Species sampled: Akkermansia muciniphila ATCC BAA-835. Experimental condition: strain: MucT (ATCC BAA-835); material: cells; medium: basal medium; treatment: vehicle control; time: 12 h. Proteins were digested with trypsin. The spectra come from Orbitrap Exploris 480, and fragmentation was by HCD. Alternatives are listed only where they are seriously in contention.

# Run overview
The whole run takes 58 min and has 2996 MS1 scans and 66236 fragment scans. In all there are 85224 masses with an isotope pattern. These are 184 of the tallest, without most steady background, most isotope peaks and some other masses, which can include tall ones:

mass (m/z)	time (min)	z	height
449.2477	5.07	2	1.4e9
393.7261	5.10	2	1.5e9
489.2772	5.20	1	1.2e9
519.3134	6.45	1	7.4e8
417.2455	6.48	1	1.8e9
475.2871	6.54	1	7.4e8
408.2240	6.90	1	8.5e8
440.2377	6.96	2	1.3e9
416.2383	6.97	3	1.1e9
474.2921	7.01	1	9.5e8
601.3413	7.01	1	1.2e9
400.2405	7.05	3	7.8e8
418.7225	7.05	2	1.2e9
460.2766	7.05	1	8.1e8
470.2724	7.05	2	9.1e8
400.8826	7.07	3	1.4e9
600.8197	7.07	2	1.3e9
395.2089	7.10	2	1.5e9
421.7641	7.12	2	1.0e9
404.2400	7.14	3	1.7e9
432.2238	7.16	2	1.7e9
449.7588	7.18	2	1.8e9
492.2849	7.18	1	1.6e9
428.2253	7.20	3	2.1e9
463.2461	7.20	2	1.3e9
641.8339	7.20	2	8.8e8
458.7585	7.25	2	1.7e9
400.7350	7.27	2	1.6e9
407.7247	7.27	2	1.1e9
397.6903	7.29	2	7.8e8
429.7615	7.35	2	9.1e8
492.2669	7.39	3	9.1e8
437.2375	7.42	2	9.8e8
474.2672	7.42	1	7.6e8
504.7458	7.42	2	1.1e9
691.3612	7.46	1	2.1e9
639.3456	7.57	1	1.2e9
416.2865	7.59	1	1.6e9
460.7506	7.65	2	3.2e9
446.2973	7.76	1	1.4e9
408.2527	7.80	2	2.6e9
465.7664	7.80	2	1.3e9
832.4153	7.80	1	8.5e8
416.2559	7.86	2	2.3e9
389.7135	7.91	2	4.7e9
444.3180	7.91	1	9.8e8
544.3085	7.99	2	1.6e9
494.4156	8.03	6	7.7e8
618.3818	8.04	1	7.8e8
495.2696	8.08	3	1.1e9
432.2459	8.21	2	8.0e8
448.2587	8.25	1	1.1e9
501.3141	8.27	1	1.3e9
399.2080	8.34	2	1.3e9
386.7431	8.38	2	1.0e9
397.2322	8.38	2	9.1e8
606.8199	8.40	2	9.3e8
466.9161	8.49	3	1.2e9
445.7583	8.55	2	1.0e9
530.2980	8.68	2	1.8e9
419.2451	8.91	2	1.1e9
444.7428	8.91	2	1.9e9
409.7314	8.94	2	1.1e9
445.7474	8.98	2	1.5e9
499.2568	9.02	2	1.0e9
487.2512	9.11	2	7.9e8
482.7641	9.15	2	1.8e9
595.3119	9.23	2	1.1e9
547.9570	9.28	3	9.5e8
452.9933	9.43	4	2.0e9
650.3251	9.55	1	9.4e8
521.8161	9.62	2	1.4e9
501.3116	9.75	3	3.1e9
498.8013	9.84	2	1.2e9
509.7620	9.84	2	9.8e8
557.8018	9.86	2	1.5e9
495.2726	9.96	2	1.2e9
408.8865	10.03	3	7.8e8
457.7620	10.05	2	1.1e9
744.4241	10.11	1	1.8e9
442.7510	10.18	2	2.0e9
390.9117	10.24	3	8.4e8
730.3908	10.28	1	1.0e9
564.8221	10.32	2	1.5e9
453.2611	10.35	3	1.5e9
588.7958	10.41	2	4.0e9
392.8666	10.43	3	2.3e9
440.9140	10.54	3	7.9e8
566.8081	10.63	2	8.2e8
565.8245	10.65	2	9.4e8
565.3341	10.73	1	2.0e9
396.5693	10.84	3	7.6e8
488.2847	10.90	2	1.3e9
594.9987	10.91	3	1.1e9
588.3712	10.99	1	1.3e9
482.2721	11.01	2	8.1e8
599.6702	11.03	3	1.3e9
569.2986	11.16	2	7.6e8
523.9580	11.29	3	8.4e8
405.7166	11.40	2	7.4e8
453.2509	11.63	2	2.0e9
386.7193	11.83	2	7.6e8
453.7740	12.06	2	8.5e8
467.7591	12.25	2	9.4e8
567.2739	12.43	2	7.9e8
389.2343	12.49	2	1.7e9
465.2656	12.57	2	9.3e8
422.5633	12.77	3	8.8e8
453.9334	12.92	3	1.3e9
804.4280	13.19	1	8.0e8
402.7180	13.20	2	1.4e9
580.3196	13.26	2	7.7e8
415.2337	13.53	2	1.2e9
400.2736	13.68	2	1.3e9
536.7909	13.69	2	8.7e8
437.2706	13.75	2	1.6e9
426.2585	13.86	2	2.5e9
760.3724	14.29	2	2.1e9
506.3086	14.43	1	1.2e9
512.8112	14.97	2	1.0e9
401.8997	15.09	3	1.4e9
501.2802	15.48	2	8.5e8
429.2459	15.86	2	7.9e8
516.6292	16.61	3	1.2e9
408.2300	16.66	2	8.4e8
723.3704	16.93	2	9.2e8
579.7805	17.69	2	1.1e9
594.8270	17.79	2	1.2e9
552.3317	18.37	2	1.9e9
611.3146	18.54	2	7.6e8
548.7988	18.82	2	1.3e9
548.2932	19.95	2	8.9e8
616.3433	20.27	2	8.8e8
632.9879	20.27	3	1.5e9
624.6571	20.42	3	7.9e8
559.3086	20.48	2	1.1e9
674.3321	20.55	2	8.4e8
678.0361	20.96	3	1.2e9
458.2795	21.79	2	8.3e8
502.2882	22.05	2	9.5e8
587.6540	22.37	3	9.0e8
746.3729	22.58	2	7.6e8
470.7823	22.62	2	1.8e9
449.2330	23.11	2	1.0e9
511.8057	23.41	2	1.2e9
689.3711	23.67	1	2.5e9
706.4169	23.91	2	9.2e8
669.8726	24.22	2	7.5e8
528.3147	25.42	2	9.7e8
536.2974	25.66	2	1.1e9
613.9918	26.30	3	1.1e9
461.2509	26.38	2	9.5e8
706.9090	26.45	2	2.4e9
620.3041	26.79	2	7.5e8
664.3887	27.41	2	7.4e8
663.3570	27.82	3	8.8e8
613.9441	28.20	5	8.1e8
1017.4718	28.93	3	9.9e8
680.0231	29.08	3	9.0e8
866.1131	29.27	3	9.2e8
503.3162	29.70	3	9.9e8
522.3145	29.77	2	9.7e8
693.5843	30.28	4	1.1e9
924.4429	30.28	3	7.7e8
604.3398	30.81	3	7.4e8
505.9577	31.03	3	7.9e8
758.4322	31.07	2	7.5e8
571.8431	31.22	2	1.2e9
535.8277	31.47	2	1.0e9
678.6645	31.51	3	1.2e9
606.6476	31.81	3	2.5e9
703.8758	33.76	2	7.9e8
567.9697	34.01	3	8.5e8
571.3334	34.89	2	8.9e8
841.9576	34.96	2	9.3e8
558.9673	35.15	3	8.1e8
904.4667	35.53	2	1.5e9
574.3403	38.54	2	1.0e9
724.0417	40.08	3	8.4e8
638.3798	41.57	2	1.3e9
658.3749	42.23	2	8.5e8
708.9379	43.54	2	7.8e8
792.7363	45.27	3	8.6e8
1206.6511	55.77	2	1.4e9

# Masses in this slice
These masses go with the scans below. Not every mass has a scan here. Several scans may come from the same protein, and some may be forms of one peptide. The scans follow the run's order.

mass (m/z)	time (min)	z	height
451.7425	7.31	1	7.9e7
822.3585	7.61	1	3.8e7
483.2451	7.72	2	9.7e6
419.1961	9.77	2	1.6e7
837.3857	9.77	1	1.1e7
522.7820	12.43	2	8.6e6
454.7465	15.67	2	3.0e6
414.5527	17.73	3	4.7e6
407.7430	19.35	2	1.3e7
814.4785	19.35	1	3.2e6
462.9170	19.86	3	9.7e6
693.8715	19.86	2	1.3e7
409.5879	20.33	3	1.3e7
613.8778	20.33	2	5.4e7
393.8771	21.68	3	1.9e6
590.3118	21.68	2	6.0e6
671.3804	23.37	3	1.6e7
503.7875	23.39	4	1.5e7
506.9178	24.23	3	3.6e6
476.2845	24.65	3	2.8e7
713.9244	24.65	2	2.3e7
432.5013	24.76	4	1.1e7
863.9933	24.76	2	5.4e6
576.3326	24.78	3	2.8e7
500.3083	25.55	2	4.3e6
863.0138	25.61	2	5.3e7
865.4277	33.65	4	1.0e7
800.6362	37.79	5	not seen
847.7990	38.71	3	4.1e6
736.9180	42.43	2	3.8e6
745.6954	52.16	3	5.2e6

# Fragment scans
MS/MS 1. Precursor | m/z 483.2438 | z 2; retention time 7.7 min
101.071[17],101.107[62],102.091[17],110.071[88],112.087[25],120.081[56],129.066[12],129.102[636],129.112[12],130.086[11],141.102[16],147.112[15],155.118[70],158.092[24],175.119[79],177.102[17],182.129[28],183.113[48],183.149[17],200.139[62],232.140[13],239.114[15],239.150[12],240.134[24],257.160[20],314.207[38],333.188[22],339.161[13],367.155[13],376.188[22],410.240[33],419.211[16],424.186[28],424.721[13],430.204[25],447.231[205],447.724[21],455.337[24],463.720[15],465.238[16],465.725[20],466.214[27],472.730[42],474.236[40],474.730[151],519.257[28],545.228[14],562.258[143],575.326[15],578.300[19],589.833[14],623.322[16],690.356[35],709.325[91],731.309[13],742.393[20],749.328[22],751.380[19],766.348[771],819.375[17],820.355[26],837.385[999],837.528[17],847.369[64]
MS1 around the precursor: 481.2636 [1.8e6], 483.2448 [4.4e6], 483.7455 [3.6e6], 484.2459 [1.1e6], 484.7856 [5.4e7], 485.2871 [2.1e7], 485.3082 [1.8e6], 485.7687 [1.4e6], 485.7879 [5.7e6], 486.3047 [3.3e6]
Candidate: KAGFDNTGR
Estimated confidence: 0.99
Protein: Type II toxin-antitoxin system HicA family toxin (Amuc_1362, B2UKR3)
What each peak is: {"175.119": "y1", "232.140": "y2", "333.188": "y3", "447.231": "y4", "562.258": "y5", "709.325": "y6", "766.348": "y7", "837.385": "y8", "200.139": "b2", "257.160": "b3", "519.257": "b5", "158.092": "y1-NH3", "430.204": "y4-NH3", "545.228": "y5-NH3", "749.328": "y7-NH3", "819.375": "y8-H2O", "820.355": "y8-NH3", "182.129": "b2-H2O", "183.113": "b2-NH3", "239.150": "b3-H2O", "240.134": "b3-NH3", "101.107": "a1", "474.236": "parent-H2O++", "474.730": "parent-NH3++", "101.071": "internal AG-CO", "129.066": "internal AG", "112.087": "immonium R-NH3", "120.081": "immonium F", "129.112": "immonium R"}

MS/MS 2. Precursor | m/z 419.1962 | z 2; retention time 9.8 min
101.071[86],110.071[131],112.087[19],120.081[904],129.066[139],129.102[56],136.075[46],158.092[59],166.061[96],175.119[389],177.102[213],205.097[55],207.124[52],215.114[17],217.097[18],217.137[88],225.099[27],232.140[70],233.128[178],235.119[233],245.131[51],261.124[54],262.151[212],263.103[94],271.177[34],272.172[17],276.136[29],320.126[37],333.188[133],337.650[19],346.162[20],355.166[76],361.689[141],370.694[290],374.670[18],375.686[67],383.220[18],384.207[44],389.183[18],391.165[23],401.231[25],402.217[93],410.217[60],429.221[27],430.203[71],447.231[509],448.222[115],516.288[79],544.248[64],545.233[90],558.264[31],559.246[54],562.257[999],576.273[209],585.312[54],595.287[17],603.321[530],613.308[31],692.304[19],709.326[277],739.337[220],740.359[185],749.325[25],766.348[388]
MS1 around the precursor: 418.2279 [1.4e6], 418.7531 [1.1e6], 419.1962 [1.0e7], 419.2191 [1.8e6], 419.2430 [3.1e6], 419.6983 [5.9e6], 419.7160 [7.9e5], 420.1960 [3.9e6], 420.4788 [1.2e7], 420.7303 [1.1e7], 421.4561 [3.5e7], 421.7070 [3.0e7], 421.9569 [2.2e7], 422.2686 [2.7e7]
Compared with scan 1, this peptide measures about 128.10 Da lighter. The peaks in common include that scan's y1, y2, y3, y4, y5, y6 and y7. Moved by the same mass: that scan's b3 to 129.066 (b2 here), b5 to 391.165 (b4 here).
Candidate: AGFDNTGR
Estimated confidence: 0.99
Protein: Type II toxin-antitoxin system HicA family toxin (Amuc_1362, B2UKR3)
What each peak is: {"175.119": "y1", "232.140": "y2", "333.188": "y3", "447.231": "y4", "562.257": "y5", "709.326": "y6", "355.166": "y6++", "766.348": "y7", "129.066": "b2", "276.136": "b3", "391.165": "b4", "158.092": "y1-NH3", "215.114": "y2-NH3", "429.221": "y4-H2O", "430.203": "y4-NH3", "544.248": "y5-H2O", "545.233": "y5-NH3", "692.304": "y6-NH3", "346.162": "y6-H2O++", "749.325": "y7-NH3", "374.670": "y7-H2O++", "101.071": "a2", "177.102": "internal GF-CO", "205.097": "internal GF", "263.103": "internal FD", "320.126": "internal GFD", "112.087": "immonium R-NH3", "120.081": "immonium F"}

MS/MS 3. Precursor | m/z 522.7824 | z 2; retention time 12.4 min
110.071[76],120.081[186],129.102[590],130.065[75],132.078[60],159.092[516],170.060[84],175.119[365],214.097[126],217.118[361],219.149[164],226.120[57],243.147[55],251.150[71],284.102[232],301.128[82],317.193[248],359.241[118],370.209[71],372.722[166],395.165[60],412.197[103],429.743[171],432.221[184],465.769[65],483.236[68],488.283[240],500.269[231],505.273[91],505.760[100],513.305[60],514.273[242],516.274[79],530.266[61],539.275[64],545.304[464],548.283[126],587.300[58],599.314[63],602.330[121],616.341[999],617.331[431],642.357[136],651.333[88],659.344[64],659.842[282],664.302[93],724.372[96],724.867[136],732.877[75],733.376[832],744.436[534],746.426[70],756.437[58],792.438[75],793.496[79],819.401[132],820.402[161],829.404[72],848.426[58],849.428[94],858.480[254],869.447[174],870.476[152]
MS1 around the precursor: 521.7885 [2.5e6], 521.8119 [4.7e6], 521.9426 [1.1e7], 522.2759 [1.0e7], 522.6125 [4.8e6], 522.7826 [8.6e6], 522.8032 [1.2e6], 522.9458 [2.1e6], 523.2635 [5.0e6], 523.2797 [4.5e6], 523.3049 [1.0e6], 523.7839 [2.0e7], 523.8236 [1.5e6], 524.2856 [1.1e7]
Candidate: WNKALDAAR
Estimated confidence: 0.99
Protein: Peptidyl-prolyl cis-trans isomerase (Amuc_0949, B2UQP6)
What each peak is: {"175.119": "y1", "317.193": "y3", "432.221": "y4", "545.304": "y5", "616.341": "y6", "744.436": "y7", "372.722": "y7++", "858.480": "y8", "429.743": "y8++", "301.128": "b2", "599.314": "y6-NH3", "284.102": "b2-NH3", "412.197": "b3-NH3", "483.236": "b4-NH3", "514.273": "parent-NH3++", "243.147": "internal NK", "159.092": "immonium W"}

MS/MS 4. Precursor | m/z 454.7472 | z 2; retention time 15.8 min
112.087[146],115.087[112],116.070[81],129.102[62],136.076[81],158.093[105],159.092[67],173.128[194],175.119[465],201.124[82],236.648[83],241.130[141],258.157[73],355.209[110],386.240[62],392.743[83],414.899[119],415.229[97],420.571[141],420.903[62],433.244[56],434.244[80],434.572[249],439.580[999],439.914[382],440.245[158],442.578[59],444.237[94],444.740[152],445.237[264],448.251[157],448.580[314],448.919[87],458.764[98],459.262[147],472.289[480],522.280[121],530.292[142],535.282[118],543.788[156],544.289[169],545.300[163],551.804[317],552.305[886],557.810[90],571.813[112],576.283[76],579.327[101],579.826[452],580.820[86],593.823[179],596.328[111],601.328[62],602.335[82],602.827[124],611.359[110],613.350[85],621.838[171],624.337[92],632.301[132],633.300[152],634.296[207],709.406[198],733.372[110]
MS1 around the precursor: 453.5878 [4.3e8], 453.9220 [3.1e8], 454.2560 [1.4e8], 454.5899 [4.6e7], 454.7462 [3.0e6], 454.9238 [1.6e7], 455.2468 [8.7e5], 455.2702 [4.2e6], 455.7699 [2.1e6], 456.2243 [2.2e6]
Candidate: LSYPVSSR
Estimated confidence: 0.90
Protein: Glycosyl transferase group 1 (Amuc_2090, B2UPM1)
What each peak is: {"175.119": "y1", "448.251": "y4", "545.300": "y5", "201.124": "b2", "158.093": "y1-NH3", "173.128": "a2", "112.087": "immonium R-NH3", "136.076": "immonium Y"}

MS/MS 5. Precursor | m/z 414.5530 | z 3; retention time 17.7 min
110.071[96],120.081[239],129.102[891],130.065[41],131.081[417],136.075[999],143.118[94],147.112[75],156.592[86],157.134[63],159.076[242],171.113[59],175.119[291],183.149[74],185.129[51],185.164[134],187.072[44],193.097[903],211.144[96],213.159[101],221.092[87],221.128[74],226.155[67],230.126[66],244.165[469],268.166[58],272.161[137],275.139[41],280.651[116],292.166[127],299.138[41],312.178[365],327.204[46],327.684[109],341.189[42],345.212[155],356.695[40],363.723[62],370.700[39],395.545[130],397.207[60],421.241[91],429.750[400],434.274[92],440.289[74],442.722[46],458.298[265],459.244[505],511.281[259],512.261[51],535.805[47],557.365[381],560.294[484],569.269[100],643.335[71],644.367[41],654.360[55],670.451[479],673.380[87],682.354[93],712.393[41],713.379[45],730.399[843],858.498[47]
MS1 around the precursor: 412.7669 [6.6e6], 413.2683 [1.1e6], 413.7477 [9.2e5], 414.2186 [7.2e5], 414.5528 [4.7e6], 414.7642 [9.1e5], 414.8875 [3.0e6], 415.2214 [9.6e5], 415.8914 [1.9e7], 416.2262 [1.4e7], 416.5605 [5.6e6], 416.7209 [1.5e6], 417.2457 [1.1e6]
Candidate: GYYKGITFHR
Estimated confidence: 0.99
Protein: Peptidyl-prolyl cis-trans isomerase (Amuc_0949, B2UQP6)
What each peak is: {"175.119": "y1", "312.178": "y2", "156.592": "y2++", "459.244": "y3", "230.126": "y3++", "560.294": "y4", "280.651": "y4++", "673.380": "y5", "730.399": "y6", "858.498": "y7", "429.750": "y7++", "511.281": "y8++", "341.189": "y8+++", "395.545": "y9+++", "221.092": "b2", "569.269": "b5", "682.354": "b6", "712.393": "y6-H2O", "713.379": "y6-NH3", "356.695": "y6-H2O++", "421.241": "y7-NH3++", "193.097": "a2", "654.360": "a6", "143.118": "internal GI-CO", "171.113": "internal GI", "272.161": "internal GIT", "292.166": "internal YK", "110.071": "immonium H", "120.081": "immonium F", "136.075": "immonium Y"}

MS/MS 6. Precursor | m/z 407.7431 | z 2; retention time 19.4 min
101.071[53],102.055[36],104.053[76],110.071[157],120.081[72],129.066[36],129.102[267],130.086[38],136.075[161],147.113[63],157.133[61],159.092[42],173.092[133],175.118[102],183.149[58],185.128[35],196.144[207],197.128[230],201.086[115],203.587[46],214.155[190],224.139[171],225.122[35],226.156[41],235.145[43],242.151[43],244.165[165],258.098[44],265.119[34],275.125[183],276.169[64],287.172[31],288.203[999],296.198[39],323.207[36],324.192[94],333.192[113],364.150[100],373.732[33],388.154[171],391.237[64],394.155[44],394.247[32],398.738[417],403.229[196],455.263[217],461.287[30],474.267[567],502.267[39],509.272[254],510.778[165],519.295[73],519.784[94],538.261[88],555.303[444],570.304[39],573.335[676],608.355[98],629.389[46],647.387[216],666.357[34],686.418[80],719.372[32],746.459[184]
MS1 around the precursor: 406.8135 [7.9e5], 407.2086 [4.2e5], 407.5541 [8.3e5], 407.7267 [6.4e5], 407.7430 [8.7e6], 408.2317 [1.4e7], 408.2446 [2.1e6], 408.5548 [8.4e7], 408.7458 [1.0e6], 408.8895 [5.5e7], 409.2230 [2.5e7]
Candidate: QLVADLR
Estimated confidence: 0.99
Protein: Type II toxin-antitoxin system HicA family toxin (Amuc_1362, B2UKR3)
What each peak is: {"175.118": "y1", "288.203": "y2", "403.229": "y3", "474.267": "y4", "573.335": "y5", "287.172": "y5++", "686.418": "y6", "242.151": "b2", "224.139": "b2-H2O", "225.122": "b2-NH3", "323.207": "b3-H2O", "324.192": "b3-NH3", "394.247": "b4-H2O", "509.272": "b5-H2O", "101.071": "a1", "214.155": "a2", "398.738": "parent-H2O++"}
Another precursor seems to contribute: IAEYVKQFPK, 3+, precursor 408.23. Ions: y1 147.113, b2 185.128, y2 244.165, y3 391.237, y4 519.295, y5 647.387, y6 746.459

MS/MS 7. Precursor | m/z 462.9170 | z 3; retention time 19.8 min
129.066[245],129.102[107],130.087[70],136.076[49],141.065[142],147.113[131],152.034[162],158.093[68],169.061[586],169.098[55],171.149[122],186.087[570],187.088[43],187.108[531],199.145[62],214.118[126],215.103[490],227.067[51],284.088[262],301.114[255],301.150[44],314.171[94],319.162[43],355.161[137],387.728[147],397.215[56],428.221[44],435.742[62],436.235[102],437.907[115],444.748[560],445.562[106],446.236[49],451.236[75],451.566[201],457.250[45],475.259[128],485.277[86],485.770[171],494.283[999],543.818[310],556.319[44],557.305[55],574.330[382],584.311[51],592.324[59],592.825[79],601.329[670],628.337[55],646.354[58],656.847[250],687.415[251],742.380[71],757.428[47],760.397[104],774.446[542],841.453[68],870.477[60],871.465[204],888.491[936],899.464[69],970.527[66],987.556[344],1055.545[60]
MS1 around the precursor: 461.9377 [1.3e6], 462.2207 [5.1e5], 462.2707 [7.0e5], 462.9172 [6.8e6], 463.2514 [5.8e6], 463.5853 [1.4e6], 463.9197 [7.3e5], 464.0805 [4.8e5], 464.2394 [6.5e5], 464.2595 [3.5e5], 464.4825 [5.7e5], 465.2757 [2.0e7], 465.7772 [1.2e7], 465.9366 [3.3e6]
Candidate: GQDVVNSIVRGDK
Estimated confidence: 0.99
Protein: Peptidyl-prolyl cis-trans isomerase (Amuc_0949, B2UQP6)
What each peak is: {"147.113": "y1", "319.162": "y3", "475.259": "y4", "574.330": "y5", "687.415": "y6", "774.446": "y7", "387.728": "y7++", "888.491": "y8", "444.748": "y8++", "987.556": "y9", "494.283": "y9++", "543.818": "y10++", "601.329": "y11++", "186.087": "b2", "301.114": "b3", "129.102": "y1-H2O", "130.087": "y1-NH3", "301.150": "y3-H2O", "457.250": "y4-H2O", "556.319": "y5-H2O", "557.305": "y5-NH3", "870.477": "y8-H2O", "871.465": "y8-NH3", "435.742": "y8-H2O++", "436.235": "y8-NH3++", "970.527": "y9-NH3", "485.277": "y9-H2O++", "485.770": "y9-NH3++", "592.324": "y11-H2O++", "656.847": "y12-NH3++", "169.061": "b2-NH3", "284.088": "b3-NH3", "158.093": "a2", "171.149": "internal VV-CO", "187.108": "internal DV-CO", "199.145": "internal VV", "214.118": "internal VN", "215.103": "internal DV", "314.171": "internal DVV", "187.088": "b2 iso1", "592.825": "y11-H2O++ iso1"}

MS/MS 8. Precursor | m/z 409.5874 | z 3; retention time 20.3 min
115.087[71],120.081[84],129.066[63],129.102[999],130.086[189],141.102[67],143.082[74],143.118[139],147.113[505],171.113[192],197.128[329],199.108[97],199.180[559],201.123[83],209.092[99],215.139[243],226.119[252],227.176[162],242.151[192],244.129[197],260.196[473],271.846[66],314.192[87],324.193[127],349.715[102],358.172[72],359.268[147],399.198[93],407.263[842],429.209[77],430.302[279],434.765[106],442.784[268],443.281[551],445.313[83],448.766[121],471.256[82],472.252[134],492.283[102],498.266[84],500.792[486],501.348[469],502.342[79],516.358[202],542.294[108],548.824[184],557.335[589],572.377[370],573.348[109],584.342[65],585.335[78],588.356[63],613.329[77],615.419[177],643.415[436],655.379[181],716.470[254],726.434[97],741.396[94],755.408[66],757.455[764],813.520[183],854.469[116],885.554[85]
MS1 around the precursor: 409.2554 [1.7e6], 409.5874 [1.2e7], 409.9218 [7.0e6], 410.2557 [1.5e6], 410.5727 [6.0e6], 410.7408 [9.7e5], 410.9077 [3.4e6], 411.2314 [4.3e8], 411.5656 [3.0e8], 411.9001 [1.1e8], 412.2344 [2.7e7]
Candidate: ILDKNAAAAVLK
Estimated confidence: 0.99
Protein: Peptidyl-prolyl cis-trans isomerase (Amuc_0949, B2UQP6)
What each peak is: {"147.113": "y1", "260.196": "y2", "359.268": "y3", "430.302": "y4", "501.348": "y5", "572.377": "y6", "643.415": "y7", "757.455": "y8", "885.554": "y9", "443.281": "y9++", "500.792": "y10++", "557.335": "y11++", "227.176": "b2", "584.342": "b5", "655.379": "b6", "129.102": "y1-H2O", "130.086": "y1-NH3", "434.765": "y9-NH3++", "492.283": "y10-NH3++", "548.824": "y11-NH3++", "324.193": "b3-H2O", "199.180": "a2", "115.087": "internal AA-CO", "143.082": "internal AA", "143.118": "internal AV-CO", "171.113": "internal AV", "242.151": "internal AAV", "244.129": "internal DK", "358.172": "internal DKN", "429.209": "internal DKNA", "471.256": "internal LDKN"}
Another precursor seems to contribute: EIVAPTVAGLKK, 3+, precursor 409.26. Ions: y4 445.313, y6 615.419, y7 716.470, y8 813.520

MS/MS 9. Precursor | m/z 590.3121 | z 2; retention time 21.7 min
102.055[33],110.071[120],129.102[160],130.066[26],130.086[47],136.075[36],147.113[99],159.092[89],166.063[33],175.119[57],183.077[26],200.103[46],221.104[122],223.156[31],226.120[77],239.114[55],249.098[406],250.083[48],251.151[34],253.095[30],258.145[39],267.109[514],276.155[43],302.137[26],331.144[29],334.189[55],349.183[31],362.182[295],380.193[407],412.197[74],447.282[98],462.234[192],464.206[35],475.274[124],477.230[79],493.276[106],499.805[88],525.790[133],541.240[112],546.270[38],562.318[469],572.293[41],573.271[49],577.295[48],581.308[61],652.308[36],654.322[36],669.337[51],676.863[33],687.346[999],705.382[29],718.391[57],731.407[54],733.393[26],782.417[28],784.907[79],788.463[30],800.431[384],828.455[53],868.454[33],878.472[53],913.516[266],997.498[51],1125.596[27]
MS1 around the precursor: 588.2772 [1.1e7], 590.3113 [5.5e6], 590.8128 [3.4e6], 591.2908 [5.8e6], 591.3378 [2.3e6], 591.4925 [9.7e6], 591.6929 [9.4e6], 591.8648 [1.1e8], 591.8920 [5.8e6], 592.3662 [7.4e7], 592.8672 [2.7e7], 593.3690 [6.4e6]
Candidate: EHIIPQWEK
Estimated confidence: 0.99
Protein: Glycosyl transferase group 1 (Amuc_2090, B2UPM1)
What each peak is: {"147.113": "y1", "276.155": "y2", "462.234": "y3", "687.346": "y5", "800.431": "y6", "913.516": "y7", "525.790": "y8++", "267.109": "b2", "380.193": "b3", "493.276": "b4", "718.391": "b6", "129.102": "y1-H2O", "130.086": "y1-NH3", "258.145": "y2-H2O", "573.271": "y4-NH3", "669.337": "y5-H2O", "782.417": "y6-H2O", "249.098": "b2-H2O", "362.182": "b3-H2O", "102.055": "a1", "239.114": "a2", "581.308": "parent-H2O++", "223.156": "internal HI-CO", "226.120": "internal PQ", "251.151": "internal HI", "412.197": "internal PQW", "541.240": "internal PQWE", "110.071": "immonium H", "159.092": "immonium W"}

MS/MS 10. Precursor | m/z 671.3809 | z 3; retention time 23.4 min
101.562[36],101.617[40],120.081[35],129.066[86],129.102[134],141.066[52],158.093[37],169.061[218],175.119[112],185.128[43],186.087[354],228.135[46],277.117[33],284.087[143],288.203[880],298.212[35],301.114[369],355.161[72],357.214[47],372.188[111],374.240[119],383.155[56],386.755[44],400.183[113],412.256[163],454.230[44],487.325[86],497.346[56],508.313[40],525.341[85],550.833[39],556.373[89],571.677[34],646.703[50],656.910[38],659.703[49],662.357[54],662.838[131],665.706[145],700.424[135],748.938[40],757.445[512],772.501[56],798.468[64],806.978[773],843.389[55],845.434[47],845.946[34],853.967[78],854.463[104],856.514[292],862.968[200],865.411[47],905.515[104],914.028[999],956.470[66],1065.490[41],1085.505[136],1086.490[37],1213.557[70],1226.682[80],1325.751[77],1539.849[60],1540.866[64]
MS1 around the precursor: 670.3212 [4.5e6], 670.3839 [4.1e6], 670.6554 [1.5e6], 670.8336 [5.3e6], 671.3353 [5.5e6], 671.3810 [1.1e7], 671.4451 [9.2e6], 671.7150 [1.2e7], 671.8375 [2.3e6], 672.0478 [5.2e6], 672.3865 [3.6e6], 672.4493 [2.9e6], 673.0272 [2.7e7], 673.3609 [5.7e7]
Compared with scan 7, the neutral mass is about 625.39 Da heavier. Shared peaks include scan 7's b2 and b3. Shifted by that mass, divided by the ion's charge: that scan's y1 to 772.501 (y6 here), y7++ to 700.424 (y12++ here), y8++ to 757.445 (y13++ here), y9++ to 806.978 (y14++ here), y10++ to 856.514 (y15++ here).
Candidate: GQDVVNSIVRGDKIKDIR
Estimated confidence: 0.99
Protein: Peptidyl-prolyl cis-trans isomerase (Amuc_0949, B2UQP6)
What each peak is: {"175.119": "y1", "288.203": "y2", "772.501": "y6", "386.755": "y6++", "550.833": "y9++", "656.910": "y11++", "700.424": "y12++", "757.445": "y13++", "806.978": "y14++", "856.514": "y15++", "914.028": "y16++", "186.087": "b2", "301.114": "b3", "400.183": "b4", "862.968": "b16++", "748.938": "y13-NH3++", "798.468": "y14-NH3++", "905.515": "y16-NH3++", "169.061": "b2-NH3", "284.087": "b3-NH3", "383.155": "b4-NH3", "853.967": "b16-H2O++", "854.463": "b16-NH3++", "158.093": "a2", "372.188": "a4", "665.706": "parent-NH3+++", "357.214": "internal DKI"}

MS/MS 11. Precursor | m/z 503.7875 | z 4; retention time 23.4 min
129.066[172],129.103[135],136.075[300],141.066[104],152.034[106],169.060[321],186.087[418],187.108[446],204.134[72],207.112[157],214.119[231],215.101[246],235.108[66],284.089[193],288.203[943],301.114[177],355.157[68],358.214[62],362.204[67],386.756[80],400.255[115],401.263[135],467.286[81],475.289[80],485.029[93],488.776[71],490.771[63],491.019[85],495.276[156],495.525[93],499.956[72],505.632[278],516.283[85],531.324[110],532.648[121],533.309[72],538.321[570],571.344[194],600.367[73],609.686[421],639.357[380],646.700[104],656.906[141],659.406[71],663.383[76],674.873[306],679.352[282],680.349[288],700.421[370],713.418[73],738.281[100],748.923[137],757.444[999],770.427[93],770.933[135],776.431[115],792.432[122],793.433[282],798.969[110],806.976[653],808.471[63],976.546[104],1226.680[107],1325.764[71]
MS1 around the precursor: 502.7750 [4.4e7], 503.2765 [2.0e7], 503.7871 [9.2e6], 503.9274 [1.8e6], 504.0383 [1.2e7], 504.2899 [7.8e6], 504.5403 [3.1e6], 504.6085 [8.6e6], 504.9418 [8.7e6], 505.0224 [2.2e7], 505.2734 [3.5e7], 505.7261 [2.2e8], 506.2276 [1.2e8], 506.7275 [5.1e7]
Same neutral mass as scan 10, at another charge and at about the same time. Shared peaks include scan 10's b2, b3, y2, y6++, y11++, y12++, y13++ and y14++.
Candidate: GQDVVNSIVRGDKIKDIR
Estimated confidence: 0.99
Protein: Peptidyl-prolyl cis-trans isomerase (Amuc_0949, B2UQP6)
What each peak is: {"288.203": "y2", "531.324": "y4", "386.756": "y6++", "600.367": "y10++", "656.906": "y11++", "700.421": "y12++", "467.286": "y12+++", "757.444": "y13++", "806.976": "y14++", "538.321": "y14+++", "571.344": "y15+++", "609.686": "y16+++", "186.087": "b2", "301.114": "b3", "748.923": "y13-NH3++", "169.060": "b2-NH3", "284.089": "b3-NH3", "187.108": "internal DV-CO", "214.119": "internal VN", "215.101": "internal DV"}

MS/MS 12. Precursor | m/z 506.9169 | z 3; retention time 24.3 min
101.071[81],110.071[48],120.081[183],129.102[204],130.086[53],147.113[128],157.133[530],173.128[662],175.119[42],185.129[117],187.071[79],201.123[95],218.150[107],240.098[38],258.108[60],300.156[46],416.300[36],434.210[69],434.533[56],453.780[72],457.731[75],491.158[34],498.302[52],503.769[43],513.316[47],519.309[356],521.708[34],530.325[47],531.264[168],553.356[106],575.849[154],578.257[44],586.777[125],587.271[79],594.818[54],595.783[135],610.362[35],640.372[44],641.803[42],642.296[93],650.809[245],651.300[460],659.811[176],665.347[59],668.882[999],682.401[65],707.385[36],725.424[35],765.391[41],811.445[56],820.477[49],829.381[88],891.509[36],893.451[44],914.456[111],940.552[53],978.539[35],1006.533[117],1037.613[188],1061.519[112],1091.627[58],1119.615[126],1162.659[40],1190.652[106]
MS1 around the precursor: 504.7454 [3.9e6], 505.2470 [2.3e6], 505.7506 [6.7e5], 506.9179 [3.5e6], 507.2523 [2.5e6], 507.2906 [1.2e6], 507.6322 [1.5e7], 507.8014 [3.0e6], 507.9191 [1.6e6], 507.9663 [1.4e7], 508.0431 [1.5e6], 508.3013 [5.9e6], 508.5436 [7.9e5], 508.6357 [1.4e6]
Candidate: SLQEFCEEHRLK
Estimated confidence: 0.99
Protein: Glycosyl transferase group 1 (Amuc_2090, B2UPM1)
What each peak is: {"147.113": "y1", "416.300": "y3", "553.356": "y4", "682.401": "y5", "811.445": "y6", "914.456": "y7", "457.731": "y7++", "1061.519": "y8", "531.264": "y8++", "595.783": "y9++", "659.811": "y10++", "201.123": "b2", "129.102": "y1-H2O", "130.086": "y1-NH3", "586.777": "y9-H2O++", "587.271": "y9-NH3++", "650.809": "y10-H2O++", "651.300": "y10-NH3++", "173.128": "a2", "101.071": "immonium Q", "110.071": "immonium H", "120.081": "immonium F"}

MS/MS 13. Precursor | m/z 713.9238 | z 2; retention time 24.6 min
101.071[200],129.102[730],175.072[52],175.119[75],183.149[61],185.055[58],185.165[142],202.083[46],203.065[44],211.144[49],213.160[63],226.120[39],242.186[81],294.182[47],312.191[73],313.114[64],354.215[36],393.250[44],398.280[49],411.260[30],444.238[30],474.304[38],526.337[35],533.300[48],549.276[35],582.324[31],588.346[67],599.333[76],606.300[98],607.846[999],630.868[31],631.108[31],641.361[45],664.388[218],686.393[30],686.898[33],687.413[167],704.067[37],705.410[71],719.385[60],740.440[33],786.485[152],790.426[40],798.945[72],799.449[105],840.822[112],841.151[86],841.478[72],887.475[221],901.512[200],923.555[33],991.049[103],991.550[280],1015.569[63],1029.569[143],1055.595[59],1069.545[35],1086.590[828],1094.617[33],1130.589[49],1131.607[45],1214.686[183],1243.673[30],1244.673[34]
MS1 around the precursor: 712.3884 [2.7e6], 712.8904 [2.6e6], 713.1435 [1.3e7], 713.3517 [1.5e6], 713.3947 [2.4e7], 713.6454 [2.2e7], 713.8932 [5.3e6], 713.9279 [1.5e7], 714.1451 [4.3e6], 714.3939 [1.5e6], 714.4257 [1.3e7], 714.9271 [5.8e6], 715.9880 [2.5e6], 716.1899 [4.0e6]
Candidate: VLKGQDVVNSIVR
Estimated confidence: 0.99
Protein: Peptidyl-prolyl cis-trans isomerase (Amuc_0949, B2UQP6)
What each peak is: {"175.119": "y1", "474.304": "y4", "588.346": "y5", "687.413": "y6", "786.485": "y7", "901.512": "y8", "1029.569": "y9", "1086.590": "y10", "1214.686": "y11", "607.846": "y11++", "664.388": "y12++", "213.160": "b2", "398.280": "b4", "526.337": "b5", "641.361": "b6", "599.333": "y11-NH3++", "185.165": "a2", "705.410": "parent-NH3++", "202.083": "internal NS", "242.186": "internal LK", "101.071": "immonium Q"}
Another precursor seems to contribute: DSQPLTVKPSSLPQKLDKPALGPNYR, 4+, precursor 713.14. Ions: b2 203.065, y4 549.276, y5 606.300, y6 719.385, y7 790.426, y8 887.475, y9 1015.569, y10 1130.589, y11 1243.673

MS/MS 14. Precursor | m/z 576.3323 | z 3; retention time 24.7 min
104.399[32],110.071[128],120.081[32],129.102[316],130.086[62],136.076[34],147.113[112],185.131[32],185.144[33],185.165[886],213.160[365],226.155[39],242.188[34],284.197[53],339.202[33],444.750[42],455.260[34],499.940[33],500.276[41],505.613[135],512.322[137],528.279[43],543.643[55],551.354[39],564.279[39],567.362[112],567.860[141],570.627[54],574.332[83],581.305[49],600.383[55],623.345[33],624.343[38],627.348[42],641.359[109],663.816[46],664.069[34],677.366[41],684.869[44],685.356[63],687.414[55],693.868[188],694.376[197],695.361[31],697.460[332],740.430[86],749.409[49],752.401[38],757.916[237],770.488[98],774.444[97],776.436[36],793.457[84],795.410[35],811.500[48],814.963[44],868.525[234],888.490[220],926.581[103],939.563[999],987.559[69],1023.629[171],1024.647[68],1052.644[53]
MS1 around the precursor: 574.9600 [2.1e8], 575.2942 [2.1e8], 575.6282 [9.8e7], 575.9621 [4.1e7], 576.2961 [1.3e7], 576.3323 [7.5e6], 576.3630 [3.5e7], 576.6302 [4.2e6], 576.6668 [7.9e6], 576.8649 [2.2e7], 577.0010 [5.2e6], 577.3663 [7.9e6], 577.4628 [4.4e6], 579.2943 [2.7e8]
Relative to scan 13, this peptide measures about 300.14 Da heavier. The peaks in common include that scan's b2 and b6. Moved by the same mass, divided by the ion's charge: that scan's y4 to 774.444 (y7 here), y5 to 888.490 (y8 here), y6 to 987.559 (y9 here), y11++ to 757.916 (y14++ here).
Candidate: VLKGQDVVNSIVRGDK
Estimated confidence: 0.99
Protein: Peptidyl-prolyl cis-trans isomerase (Amuc_0949, B2UQP6)
What each peak is: {"147.113": "y1", "574.332": "y5", "687.414": "y6", "774.444": "y7", "888.490": "y8", "444.750": "y8++", "987.559": "y9", "693.868": "y13++", "757.916": "y14++", "505.613": "y14+++", "213.160": "b2", "641.359": "b6", "740.430": "b7", "129.102": "y1-H2O", "130.086": "y1-NH3", "684.869": "y13-H2O++", "685.356": "y13-NH3++", "749.409": "y14-NH3++", "623.345": "b6-H2O", "185.165": "a2"}
Another precursor seems to contribute: VIAGNPQLLVK, 2+, precursor 576.36. Ions: b3 284.197, b5 455.260, y6 697.460, b8 793.457, y7 811.500, y8 868.525, y9 939.563, y10 1052.644

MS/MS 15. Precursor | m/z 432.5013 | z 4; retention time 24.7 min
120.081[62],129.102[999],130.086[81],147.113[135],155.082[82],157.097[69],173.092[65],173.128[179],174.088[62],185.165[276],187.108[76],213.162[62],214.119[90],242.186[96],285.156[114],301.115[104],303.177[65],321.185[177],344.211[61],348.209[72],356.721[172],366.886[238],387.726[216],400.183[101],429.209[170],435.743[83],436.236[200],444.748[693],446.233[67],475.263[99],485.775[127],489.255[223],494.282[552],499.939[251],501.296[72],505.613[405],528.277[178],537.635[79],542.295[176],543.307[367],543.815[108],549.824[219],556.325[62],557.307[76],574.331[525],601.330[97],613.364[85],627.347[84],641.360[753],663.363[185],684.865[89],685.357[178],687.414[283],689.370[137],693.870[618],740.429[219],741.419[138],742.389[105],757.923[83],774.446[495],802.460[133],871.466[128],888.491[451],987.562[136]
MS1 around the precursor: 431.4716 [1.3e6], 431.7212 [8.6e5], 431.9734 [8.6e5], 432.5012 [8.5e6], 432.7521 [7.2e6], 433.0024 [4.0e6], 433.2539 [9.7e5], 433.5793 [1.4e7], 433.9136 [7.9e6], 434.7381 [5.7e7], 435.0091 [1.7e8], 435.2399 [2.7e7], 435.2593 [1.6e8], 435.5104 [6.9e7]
The same neutral mass as scan 14, at another charge and at about the same time. The peaks in common include scan 14's y6, y7, y8, y8++, y9, y13++, y14++ and y14+++.
Candidate: VLKGQDVVNSIVRGDK
Estimated confidence: 0.99
Protein: Peptidyl-prolyl cis-trans isomerase (Amuc_0949, B2UQP6)
What each peak is: {"147.113": "y1", "475.263": "y4", "574.331": "y5", "687.414": "y6", "344.211": "y6++", "774.446": "y7", "387.726": "y7++", "888.491": "y8", "444.748": "y8++", "987.562": "y9", "494.282": "y9++", "543.815": "y10++", "601.330": "y11++", "693.870": "y13++", "757.923": "y14++", "505.613": "y14+++", "543.307": "y15+++", "213.162": "b2", "641.360": "b6", "321.185": "b6++", "740.429": "b7", "129.102": "y1-H2O", "130.086": "y1-NH3", "556.325": "y5-H2O", "557.307": "y5-NH3", "871.466": "y8-NH3", "435.743": "y8-H2O++", "436.236": "y8-NH3++", "485.775": "y9-NH3++", "684.865": "y13-H2O++", "685.357": "y13-NH3++", "185.165": "a2", "613.364": "a6", "214.119": "internal VN", "242.186": "internal LK", "301.115": "internal GQD", "400.183": "internal GQDV", "429.209": "internal KGQD"}

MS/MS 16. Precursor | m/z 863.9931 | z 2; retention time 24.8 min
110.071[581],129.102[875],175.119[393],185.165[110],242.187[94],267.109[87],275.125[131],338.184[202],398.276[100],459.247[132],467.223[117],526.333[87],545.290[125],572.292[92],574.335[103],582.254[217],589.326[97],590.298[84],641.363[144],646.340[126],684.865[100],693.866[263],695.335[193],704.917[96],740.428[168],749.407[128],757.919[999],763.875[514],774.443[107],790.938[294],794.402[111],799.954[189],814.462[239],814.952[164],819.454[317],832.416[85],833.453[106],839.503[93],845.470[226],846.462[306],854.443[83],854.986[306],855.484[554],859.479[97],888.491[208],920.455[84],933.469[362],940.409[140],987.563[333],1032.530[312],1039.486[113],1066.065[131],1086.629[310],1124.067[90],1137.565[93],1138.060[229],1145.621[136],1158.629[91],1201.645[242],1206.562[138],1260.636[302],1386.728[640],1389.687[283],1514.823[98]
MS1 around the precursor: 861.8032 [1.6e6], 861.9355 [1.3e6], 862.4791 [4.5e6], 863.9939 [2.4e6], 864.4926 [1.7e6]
The same neutral mass as scan 14, in a different charge state and at about the same time. The peaks in common include that scan's b6, b7, y5, y7, y8, y9, y13++ and y14++.
Candidate: VLKGQDVVNSIVRGDK
Estimated confidence: 0.99
Protein: Peptidyl-prolyl cis-trans isomerase (Amuc_0949, B2UQP6)
What each peak is: {"574.335": "y5", "774.443": "y7", "888.491": "y8", "987.563": "y9", "1086.629": "y10", "1201.645": "y11", "1386.728": "y13", "693.866": "y13++", "1514.823": "y14", "757.919": "y14++", "814.462": "y15++", "398.276": "b4", "526.333": "b5", "641.363": "b6", "740.428": "b7", "839.503": "b8", "704.917": "b13++", "790.938": "b15++", "129.102": "y1-H2O", "684.865": "y13-H2O++", "749.407": "y14-NH3++", "185.165": "a2", "854.986": "parent-H2O++", "855.484": "parent-NH3++", "242.187": "internal LK"}

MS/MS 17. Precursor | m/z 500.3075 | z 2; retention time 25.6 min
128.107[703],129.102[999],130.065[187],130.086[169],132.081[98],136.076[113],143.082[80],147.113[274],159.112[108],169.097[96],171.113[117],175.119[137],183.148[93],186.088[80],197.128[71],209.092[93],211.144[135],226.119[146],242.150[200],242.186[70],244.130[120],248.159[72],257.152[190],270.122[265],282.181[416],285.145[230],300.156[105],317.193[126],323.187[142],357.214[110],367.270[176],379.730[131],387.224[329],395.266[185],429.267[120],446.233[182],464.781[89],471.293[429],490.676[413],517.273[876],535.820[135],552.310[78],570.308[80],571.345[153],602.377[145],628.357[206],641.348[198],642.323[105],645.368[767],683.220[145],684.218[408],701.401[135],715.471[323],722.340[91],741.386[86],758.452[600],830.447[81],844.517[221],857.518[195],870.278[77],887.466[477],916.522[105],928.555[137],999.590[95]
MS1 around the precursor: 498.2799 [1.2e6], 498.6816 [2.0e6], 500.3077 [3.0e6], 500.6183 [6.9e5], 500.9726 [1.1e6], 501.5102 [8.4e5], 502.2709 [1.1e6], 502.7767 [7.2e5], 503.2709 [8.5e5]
Candidate: AAVLKAEAAR
Estimated confidence: 0.90
Protein: Peptidyl-prolyl cis-trans isomerase (Amuc_0949, B2UQP6)
What each peak is: {"175.119": "y1", "317.193": "y3", "446.233": "y4", "517.273": "y5", "645.368": "y6", "323.187": "y6++", "758.452": "y7", "379.730": "y7++", "857.518": "y8", "429.267": "y8++", "928.555": "y9", "464.781": "y9++", "143.082": "b2", "242.150": "b3", "999.590": "parent"}

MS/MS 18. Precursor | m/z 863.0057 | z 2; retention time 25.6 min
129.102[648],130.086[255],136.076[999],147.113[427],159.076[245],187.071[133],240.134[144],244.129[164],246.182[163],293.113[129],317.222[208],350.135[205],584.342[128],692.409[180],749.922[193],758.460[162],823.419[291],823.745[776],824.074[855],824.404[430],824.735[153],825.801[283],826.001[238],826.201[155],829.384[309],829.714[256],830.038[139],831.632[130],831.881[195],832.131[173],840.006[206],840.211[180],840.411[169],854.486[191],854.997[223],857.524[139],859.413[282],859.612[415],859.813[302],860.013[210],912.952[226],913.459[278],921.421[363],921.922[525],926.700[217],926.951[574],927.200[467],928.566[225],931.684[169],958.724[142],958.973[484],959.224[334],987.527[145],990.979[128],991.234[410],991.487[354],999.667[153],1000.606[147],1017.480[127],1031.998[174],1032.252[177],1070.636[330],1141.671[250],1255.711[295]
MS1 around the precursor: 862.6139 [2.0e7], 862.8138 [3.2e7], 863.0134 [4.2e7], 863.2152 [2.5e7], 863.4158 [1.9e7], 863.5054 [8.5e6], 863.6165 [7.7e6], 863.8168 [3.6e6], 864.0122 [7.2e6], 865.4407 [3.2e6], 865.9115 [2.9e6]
Compared with scan 8, this peptide measures about 498.26 Da heavier. Recurring here: that scan's b5. Moved by the same mass: that scan's y2 to 758.460 (y7 here), y3 to 857.524 (y8 here), y4 to 928.566 (y9 here), y6 to 1070.636 (y11 here), y7 to 1141.671 (y12 here).
Candidate: ILDKNAAAAVLKAEAAR
Estimated confidence: 0.90
Protein: Peptidyl-prolyl cis-trans isomerase (Amuc_0949, B2UQP6)
What each peak is: {"758.460": "y7", "857.524": "y8", "928.566": "y9", "1070.636": "y11", "1141.671": "y12", "1255.711": "y13", "692.409": "y14++", "749.922": "y15++", "584.342": "b5", "854.486": "parent-NH3++"}

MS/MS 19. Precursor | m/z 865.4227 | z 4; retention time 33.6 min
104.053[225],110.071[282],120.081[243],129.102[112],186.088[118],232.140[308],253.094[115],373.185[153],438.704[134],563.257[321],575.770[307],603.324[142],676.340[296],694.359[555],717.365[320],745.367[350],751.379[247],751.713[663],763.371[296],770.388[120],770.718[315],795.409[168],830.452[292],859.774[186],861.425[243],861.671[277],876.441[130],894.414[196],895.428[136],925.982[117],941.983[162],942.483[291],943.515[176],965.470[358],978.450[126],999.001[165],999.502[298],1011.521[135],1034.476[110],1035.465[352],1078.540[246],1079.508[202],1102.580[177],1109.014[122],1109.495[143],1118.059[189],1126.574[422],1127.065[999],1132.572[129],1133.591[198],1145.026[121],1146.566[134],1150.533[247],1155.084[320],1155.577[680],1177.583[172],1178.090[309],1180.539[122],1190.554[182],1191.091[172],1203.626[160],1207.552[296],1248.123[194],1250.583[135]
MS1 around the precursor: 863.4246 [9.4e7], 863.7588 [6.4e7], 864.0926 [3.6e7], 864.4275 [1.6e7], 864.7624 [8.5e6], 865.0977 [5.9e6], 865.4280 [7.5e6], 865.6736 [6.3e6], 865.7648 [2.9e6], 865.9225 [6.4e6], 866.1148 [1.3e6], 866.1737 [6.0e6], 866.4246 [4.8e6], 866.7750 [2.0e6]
Candidate: HDGPGVLSMANAGPGTNGSQFFITHVATPHLDGR
Estimated confidence: 0.90
Protein: Peptidyl-prolyl cis-trans isomerase (Amuc_0949, B2UQP6)
What each peak is: {"232.140": "y2", "694.359": "y6", "795.409": "y7", "1102.580": "y10", "1203.626": "y11", "941.983": "y17++", "999.001": "y18++", "1126.574": "y21++", "751.379": "y21+++", "1155.084": "y22++", "770.388": "y22+++", "253.094": "b2", "563.257": "b6", "676.340": "b7", "763.371": "b8", "894.414": "b9", "1079.508": "b11", "1150.533": "b12", "575.770": "b12++", "1207.552": "b13", "1118.059": "y21-NH3++", "1146.566": "y22-NH3++", "745.367": "b8-H2O", "373.185": "b8-H2O++", "438.704": "b9-H2O++", "186.088": "internal AN", "104.053": "immonium M", "110.071": "immonium H", "120.081": "immonium F", "770.718": "y22+++ iso1", "942.483": "y17++ iso1", "999.502": "y18++ iso1", "1155.577": "y22++ iso1"}

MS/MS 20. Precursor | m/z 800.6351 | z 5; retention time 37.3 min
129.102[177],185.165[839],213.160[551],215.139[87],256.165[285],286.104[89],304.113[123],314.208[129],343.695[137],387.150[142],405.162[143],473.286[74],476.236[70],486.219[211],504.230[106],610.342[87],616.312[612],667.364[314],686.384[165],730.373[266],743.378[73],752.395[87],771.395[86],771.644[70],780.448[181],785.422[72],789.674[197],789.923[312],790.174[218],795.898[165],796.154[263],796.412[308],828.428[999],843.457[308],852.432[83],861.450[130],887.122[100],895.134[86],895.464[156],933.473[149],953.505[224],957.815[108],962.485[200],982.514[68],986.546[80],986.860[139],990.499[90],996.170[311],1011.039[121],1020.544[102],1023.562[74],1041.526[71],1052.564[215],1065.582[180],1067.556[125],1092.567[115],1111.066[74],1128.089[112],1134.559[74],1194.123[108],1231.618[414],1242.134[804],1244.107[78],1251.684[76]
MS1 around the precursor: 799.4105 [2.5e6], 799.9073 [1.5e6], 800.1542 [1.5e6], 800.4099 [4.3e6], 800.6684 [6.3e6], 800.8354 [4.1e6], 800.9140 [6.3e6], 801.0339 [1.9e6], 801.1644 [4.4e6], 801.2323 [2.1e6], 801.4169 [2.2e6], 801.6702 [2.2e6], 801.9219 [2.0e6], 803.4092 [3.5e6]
Candidate: none found

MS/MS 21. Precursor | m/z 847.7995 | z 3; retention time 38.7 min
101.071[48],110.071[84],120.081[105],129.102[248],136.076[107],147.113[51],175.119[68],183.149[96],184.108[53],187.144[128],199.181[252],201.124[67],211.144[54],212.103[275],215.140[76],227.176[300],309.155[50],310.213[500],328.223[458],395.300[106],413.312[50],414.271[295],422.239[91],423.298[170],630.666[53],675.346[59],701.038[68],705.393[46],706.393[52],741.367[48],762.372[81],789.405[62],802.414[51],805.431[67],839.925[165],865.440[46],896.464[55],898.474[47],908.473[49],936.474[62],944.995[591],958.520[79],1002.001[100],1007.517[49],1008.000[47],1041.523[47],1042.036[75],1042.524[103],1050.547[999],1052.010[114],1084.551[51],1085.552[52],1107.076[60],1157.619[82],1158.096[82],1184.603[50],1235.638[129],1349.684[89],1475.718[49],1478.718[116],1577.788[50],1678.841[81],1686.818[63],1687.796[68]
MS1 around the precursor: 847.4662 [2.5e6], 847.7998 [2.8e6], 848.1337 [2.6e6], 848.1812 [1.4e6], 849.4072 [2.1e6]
Candidate: LLTIPNPITVENPEFRYEPGLK with an M+1 precursor
Estimated confidence: 0.98
Protein: Glycosyl transferase group 1 (Amuc_2090, B2UPM1)
What each peak is: {"147.113": "y1", "414.271": "y4", "1235.638": "y10", "1349.684": "y11", "675.346": "y11++", "1478.718": "y12", "1577.788": "y13", "789.405": "y13++", "1678.841": "y14", "839.925": "y14++", "896.464": "y15++", "944.995": "y16++", "1050.547": "y18++", "1107.076": "y19++", "1157.619": "y20++", "227.176": "b2", "328.223": "b3", "129.102": "y1-H2O", "936.474": "y16-NH3++", "1041.523": "y18-H2O++", "1042.036": "y18-NH3++", "310.213": "b3-H2O", "423.298": "b4-H2O", "199.181": "a2", "183.149": "internal IP-CO", "184.108": "internal PN-CO", "187.144": "internal LT-CO", "201.124": "internal TV", "211.144": "internal IP", "212.103": "internal PN", "215.140": "internal LT", "309.155": "internal PNP", "422.239": "internal IPNP", "120.081": "immonium F", "136.076": "immonium Y"}

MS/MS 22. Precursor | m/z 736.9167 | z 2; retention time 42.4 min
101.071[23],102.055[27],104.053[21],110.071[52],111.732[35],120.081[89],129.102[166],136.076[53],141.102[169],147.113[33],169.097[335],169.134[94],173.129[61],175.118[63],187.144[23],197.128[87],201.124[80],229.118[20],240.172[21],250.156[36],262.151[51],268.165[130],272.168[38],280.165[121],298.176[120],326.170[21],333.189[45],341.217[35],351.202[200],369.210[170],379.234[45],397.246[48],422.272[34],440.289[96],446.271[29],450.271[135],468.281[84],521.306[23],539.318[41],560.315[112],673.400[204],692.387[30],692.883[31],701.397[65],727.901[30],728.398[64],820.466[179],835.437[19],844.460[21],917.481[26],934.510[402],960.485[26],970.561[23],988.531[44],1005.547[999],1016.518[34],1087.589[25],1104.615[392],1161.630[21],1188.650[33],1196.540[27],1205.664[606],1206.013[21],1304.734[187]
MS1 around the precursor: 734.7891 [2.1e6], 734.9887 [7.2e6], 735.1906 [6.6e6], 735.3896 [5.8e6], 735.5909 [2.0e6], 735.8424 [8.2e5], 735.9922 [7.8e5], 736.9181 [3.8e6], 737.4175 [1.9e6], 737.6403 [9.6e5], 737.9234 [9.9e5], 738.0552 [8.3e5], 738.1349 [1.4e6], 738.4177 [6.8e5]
Candidate: APVTVANFLNLASR
Estimated confidence: 0.99
Protein: Peptidyl-prolyl cis-trans isomerase (Amuc_0949, B2UQP6)
What each peak is: {"175.118": "y1", "262.151": "y2", "333.189": "y3", "446.271": "y4", "560.315": "y5", "673.400": "y6", "820.466": "y7", "934.510": "y8", "1005.547": "y9", "1104.615": "y10", "1205.664": "y11", "1304.734": "y12", "701.397": "y13++", "169.097": "b2", "268.165": "b3", "369.210": "b4", "468.281": "b5", "539.318": "b6", "917.481": "y8-NH3", "1087.589": "y10-NH3", "692.387": "y13-H2O++", "692.883": "y13-NH3++", "250.156": "b3-H2O", "351.202": "b4-H2O", "450.271": "b5-H2O", "521.306": "b6-H2O", "141.102": "a2", "240.172": "a3", "341.217": "a4", "440.289": "a5", "727.901": "parent-H2O++", "728.398": "parent-NH3++", "169.134": "internal PV-CO", "173.129": "internal VT-CO", "197.128": "internal PV", "201.124": "internal VT", "280.165": "internal PVT-H2O", "298.176": "internal PVT", "397.246": "internal PVTV", "120.081": "immonium F"}

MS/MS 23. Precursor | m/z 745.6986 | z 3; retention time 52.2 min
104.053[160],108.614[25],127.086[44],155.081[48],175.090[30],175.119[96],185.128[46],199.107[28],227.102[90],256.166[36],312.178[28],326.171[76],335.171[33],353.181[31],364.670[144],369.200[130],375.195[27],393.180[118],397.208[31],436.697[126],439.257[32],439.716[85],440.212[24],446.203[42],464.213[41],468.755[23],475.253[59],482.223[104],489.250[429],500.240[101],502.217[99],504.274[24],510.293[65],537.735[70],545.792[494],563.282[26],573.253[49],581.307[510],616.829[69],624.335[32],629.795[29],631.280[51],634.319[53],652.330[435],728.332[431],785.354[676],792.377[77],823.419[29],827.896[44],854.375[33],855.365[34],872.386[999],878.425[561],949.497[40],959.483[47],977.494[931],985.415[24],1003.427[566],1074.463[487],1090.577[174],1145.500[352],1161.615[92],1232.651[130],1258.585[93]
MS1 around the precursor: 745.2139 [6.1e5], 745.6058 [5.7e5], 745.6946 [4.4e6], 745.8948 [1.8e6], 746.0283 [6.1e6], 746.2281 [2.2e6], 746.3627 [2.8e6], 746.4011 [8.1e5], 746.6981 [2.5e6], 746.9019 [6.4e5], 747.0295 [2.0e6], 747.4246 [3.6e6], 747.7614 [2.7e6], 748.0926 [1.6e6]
Candidate: no reliable match

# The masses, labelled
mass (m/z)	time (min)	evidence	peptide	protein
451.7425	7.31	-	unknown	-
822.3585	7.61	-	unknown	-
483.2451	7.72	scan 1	KAGFDNTGR	Type II toxin-antitoxin system HicA family toxin (B2UKR3)
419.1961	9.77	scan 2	AGFDNTGR	Type II toxin-antitoxin system HicA family toxin (B2UKR3)
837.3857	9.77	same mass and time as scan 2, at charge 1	AGFDNTGR	Type II toxin-antitoxin system HicA family toxin (B2UKR3)
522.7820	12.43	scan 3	WNKALDAAR	Peptidyl-prolyl cis-trans isomerase (B2UQP6)
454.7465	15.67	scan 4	LSYPVSSR	Glycosyl transferase group 1 (B2UPM1)
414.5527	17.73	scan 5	GYYKGITFHR	Peptidyl-prolyl cis-trans isomerase (B2UQP6)
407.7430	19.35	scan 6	QLVADLR	Type II toxin-antitoxin system HicA family toxin (B2UKR3)
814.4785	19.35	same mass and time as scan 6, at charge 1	QLVADLR	Type II toxin-antitoxin system HicA family toxin (B2UKR3)
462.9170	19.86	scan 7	GQDVVNSIVRGDK	Peptidyl-prolyl cis-trans isomerase (B2UQP6)
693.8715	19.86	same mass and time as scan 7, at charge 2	GQDVVNSIVRGDK	Peptidyl-prolyl cis-trans isomerase (B2UQP6)
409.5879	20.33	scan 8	ILDKNAAAAVLK	Peptidyl-prolyl cis-trans isomerase (B2UQP6)
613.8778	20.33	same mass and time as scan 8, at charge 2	ILDKNAAAAVLK	Peptidyl-prolyl cis-trans isomerase (B2UQP6)
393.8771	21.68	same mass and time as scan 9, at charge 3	EHIIPQWEK	Glycosyl transferase group 1 (B2UPM1)
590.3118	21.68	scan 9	EHIIPQWEK	Glycosyl transferase group 1 (B2UPM1)
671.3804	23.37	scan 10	GQDVVNSIVRGDKIKDIR	Peptidyl-prolyl cis-trans isomerase (B2UQP6)
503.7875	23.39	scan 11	GQDVVNSIVRGDKIKDIR	Peptidyl-prolyl cis-trans isomerase (B2UQP6)
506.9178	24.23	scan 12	SLQEFCEEHRLK	Glycosyl transferase group 1 (B2UPM1)
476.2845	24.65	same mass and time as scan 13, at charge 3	VLKGQDVVNSIVR	Peptidyl-prolyl cis-trans isomerase (B2UQP6)
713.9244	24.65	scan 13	VLKGQDVVNSIVR	Peptidyl-prolyl cis-trans isomerase (B2UQP6)
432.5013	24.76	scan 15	VLKGQDVVNSIVRGDK	Peptidyl-prolyl cis-trans isomerase (B2UQP6)
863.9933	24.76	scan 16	VLKGQDVVNSIVRGDK	Peptidyl-prolyl cis-trans isomerase (B2UQP6)
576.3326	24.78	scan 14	VLKGQDVVNSIVRGDK	Peptidyl-prolyl cis-trans isomerase (B2UQP6)
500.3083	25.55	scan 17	AAVLKAEAAR	Peptidyl-prolyl cis-trans isomerase (B2UQP6)
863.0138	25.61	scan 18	ILDKNAAAAVLKAEAAR	Peptidyl-prolyl cis-trans isomerase (B2UQP6)
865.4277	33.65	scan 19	HDGPGVLSMANAGPGTNGSQFFITHVATPHLDGR	Peptidyl-prolyl cis-trans isomerase (B2UQP6)
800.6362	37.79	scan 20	unknown	-
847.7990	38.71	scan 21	LLTIPNPITVENPEFRYEPGLK with an M+1 precursor	Glycosyl transferase group 1 (B2UPM1)
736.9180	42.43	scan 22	APVTVANFLNLASR	Peptidyl-prolyl cis-trans isomerase (B2UQP6)
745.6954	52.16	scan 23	unknown	-

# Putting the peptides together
- Scans 1, 2 and 6: 3 peptides of Type II toxin-antitoxin system HicA family toxin (Amuc_1362, B2UKR3). These scans cover residues 7-22 of its 69 residues.
- Scans 3, 5, 7, 8, 10, 11, 13, 14, 15, 16, 17, 18, 19 and 22: 11 peptides of Peptidyl-prolyl cis-trans isomerase (Amuc_0949, B2UQP6). These scans cover residues 51-74, 108-141, 148-185 and 189-197 of its 197 residues.
- Scans 4, 9, 12 and 21: 4 peptides of Glycosyl transferase group 1 (Amuc_2090, B2UPM1). These scans cover residues 59-66, 190-211, 258-269 and 376-384 of its 391 residues.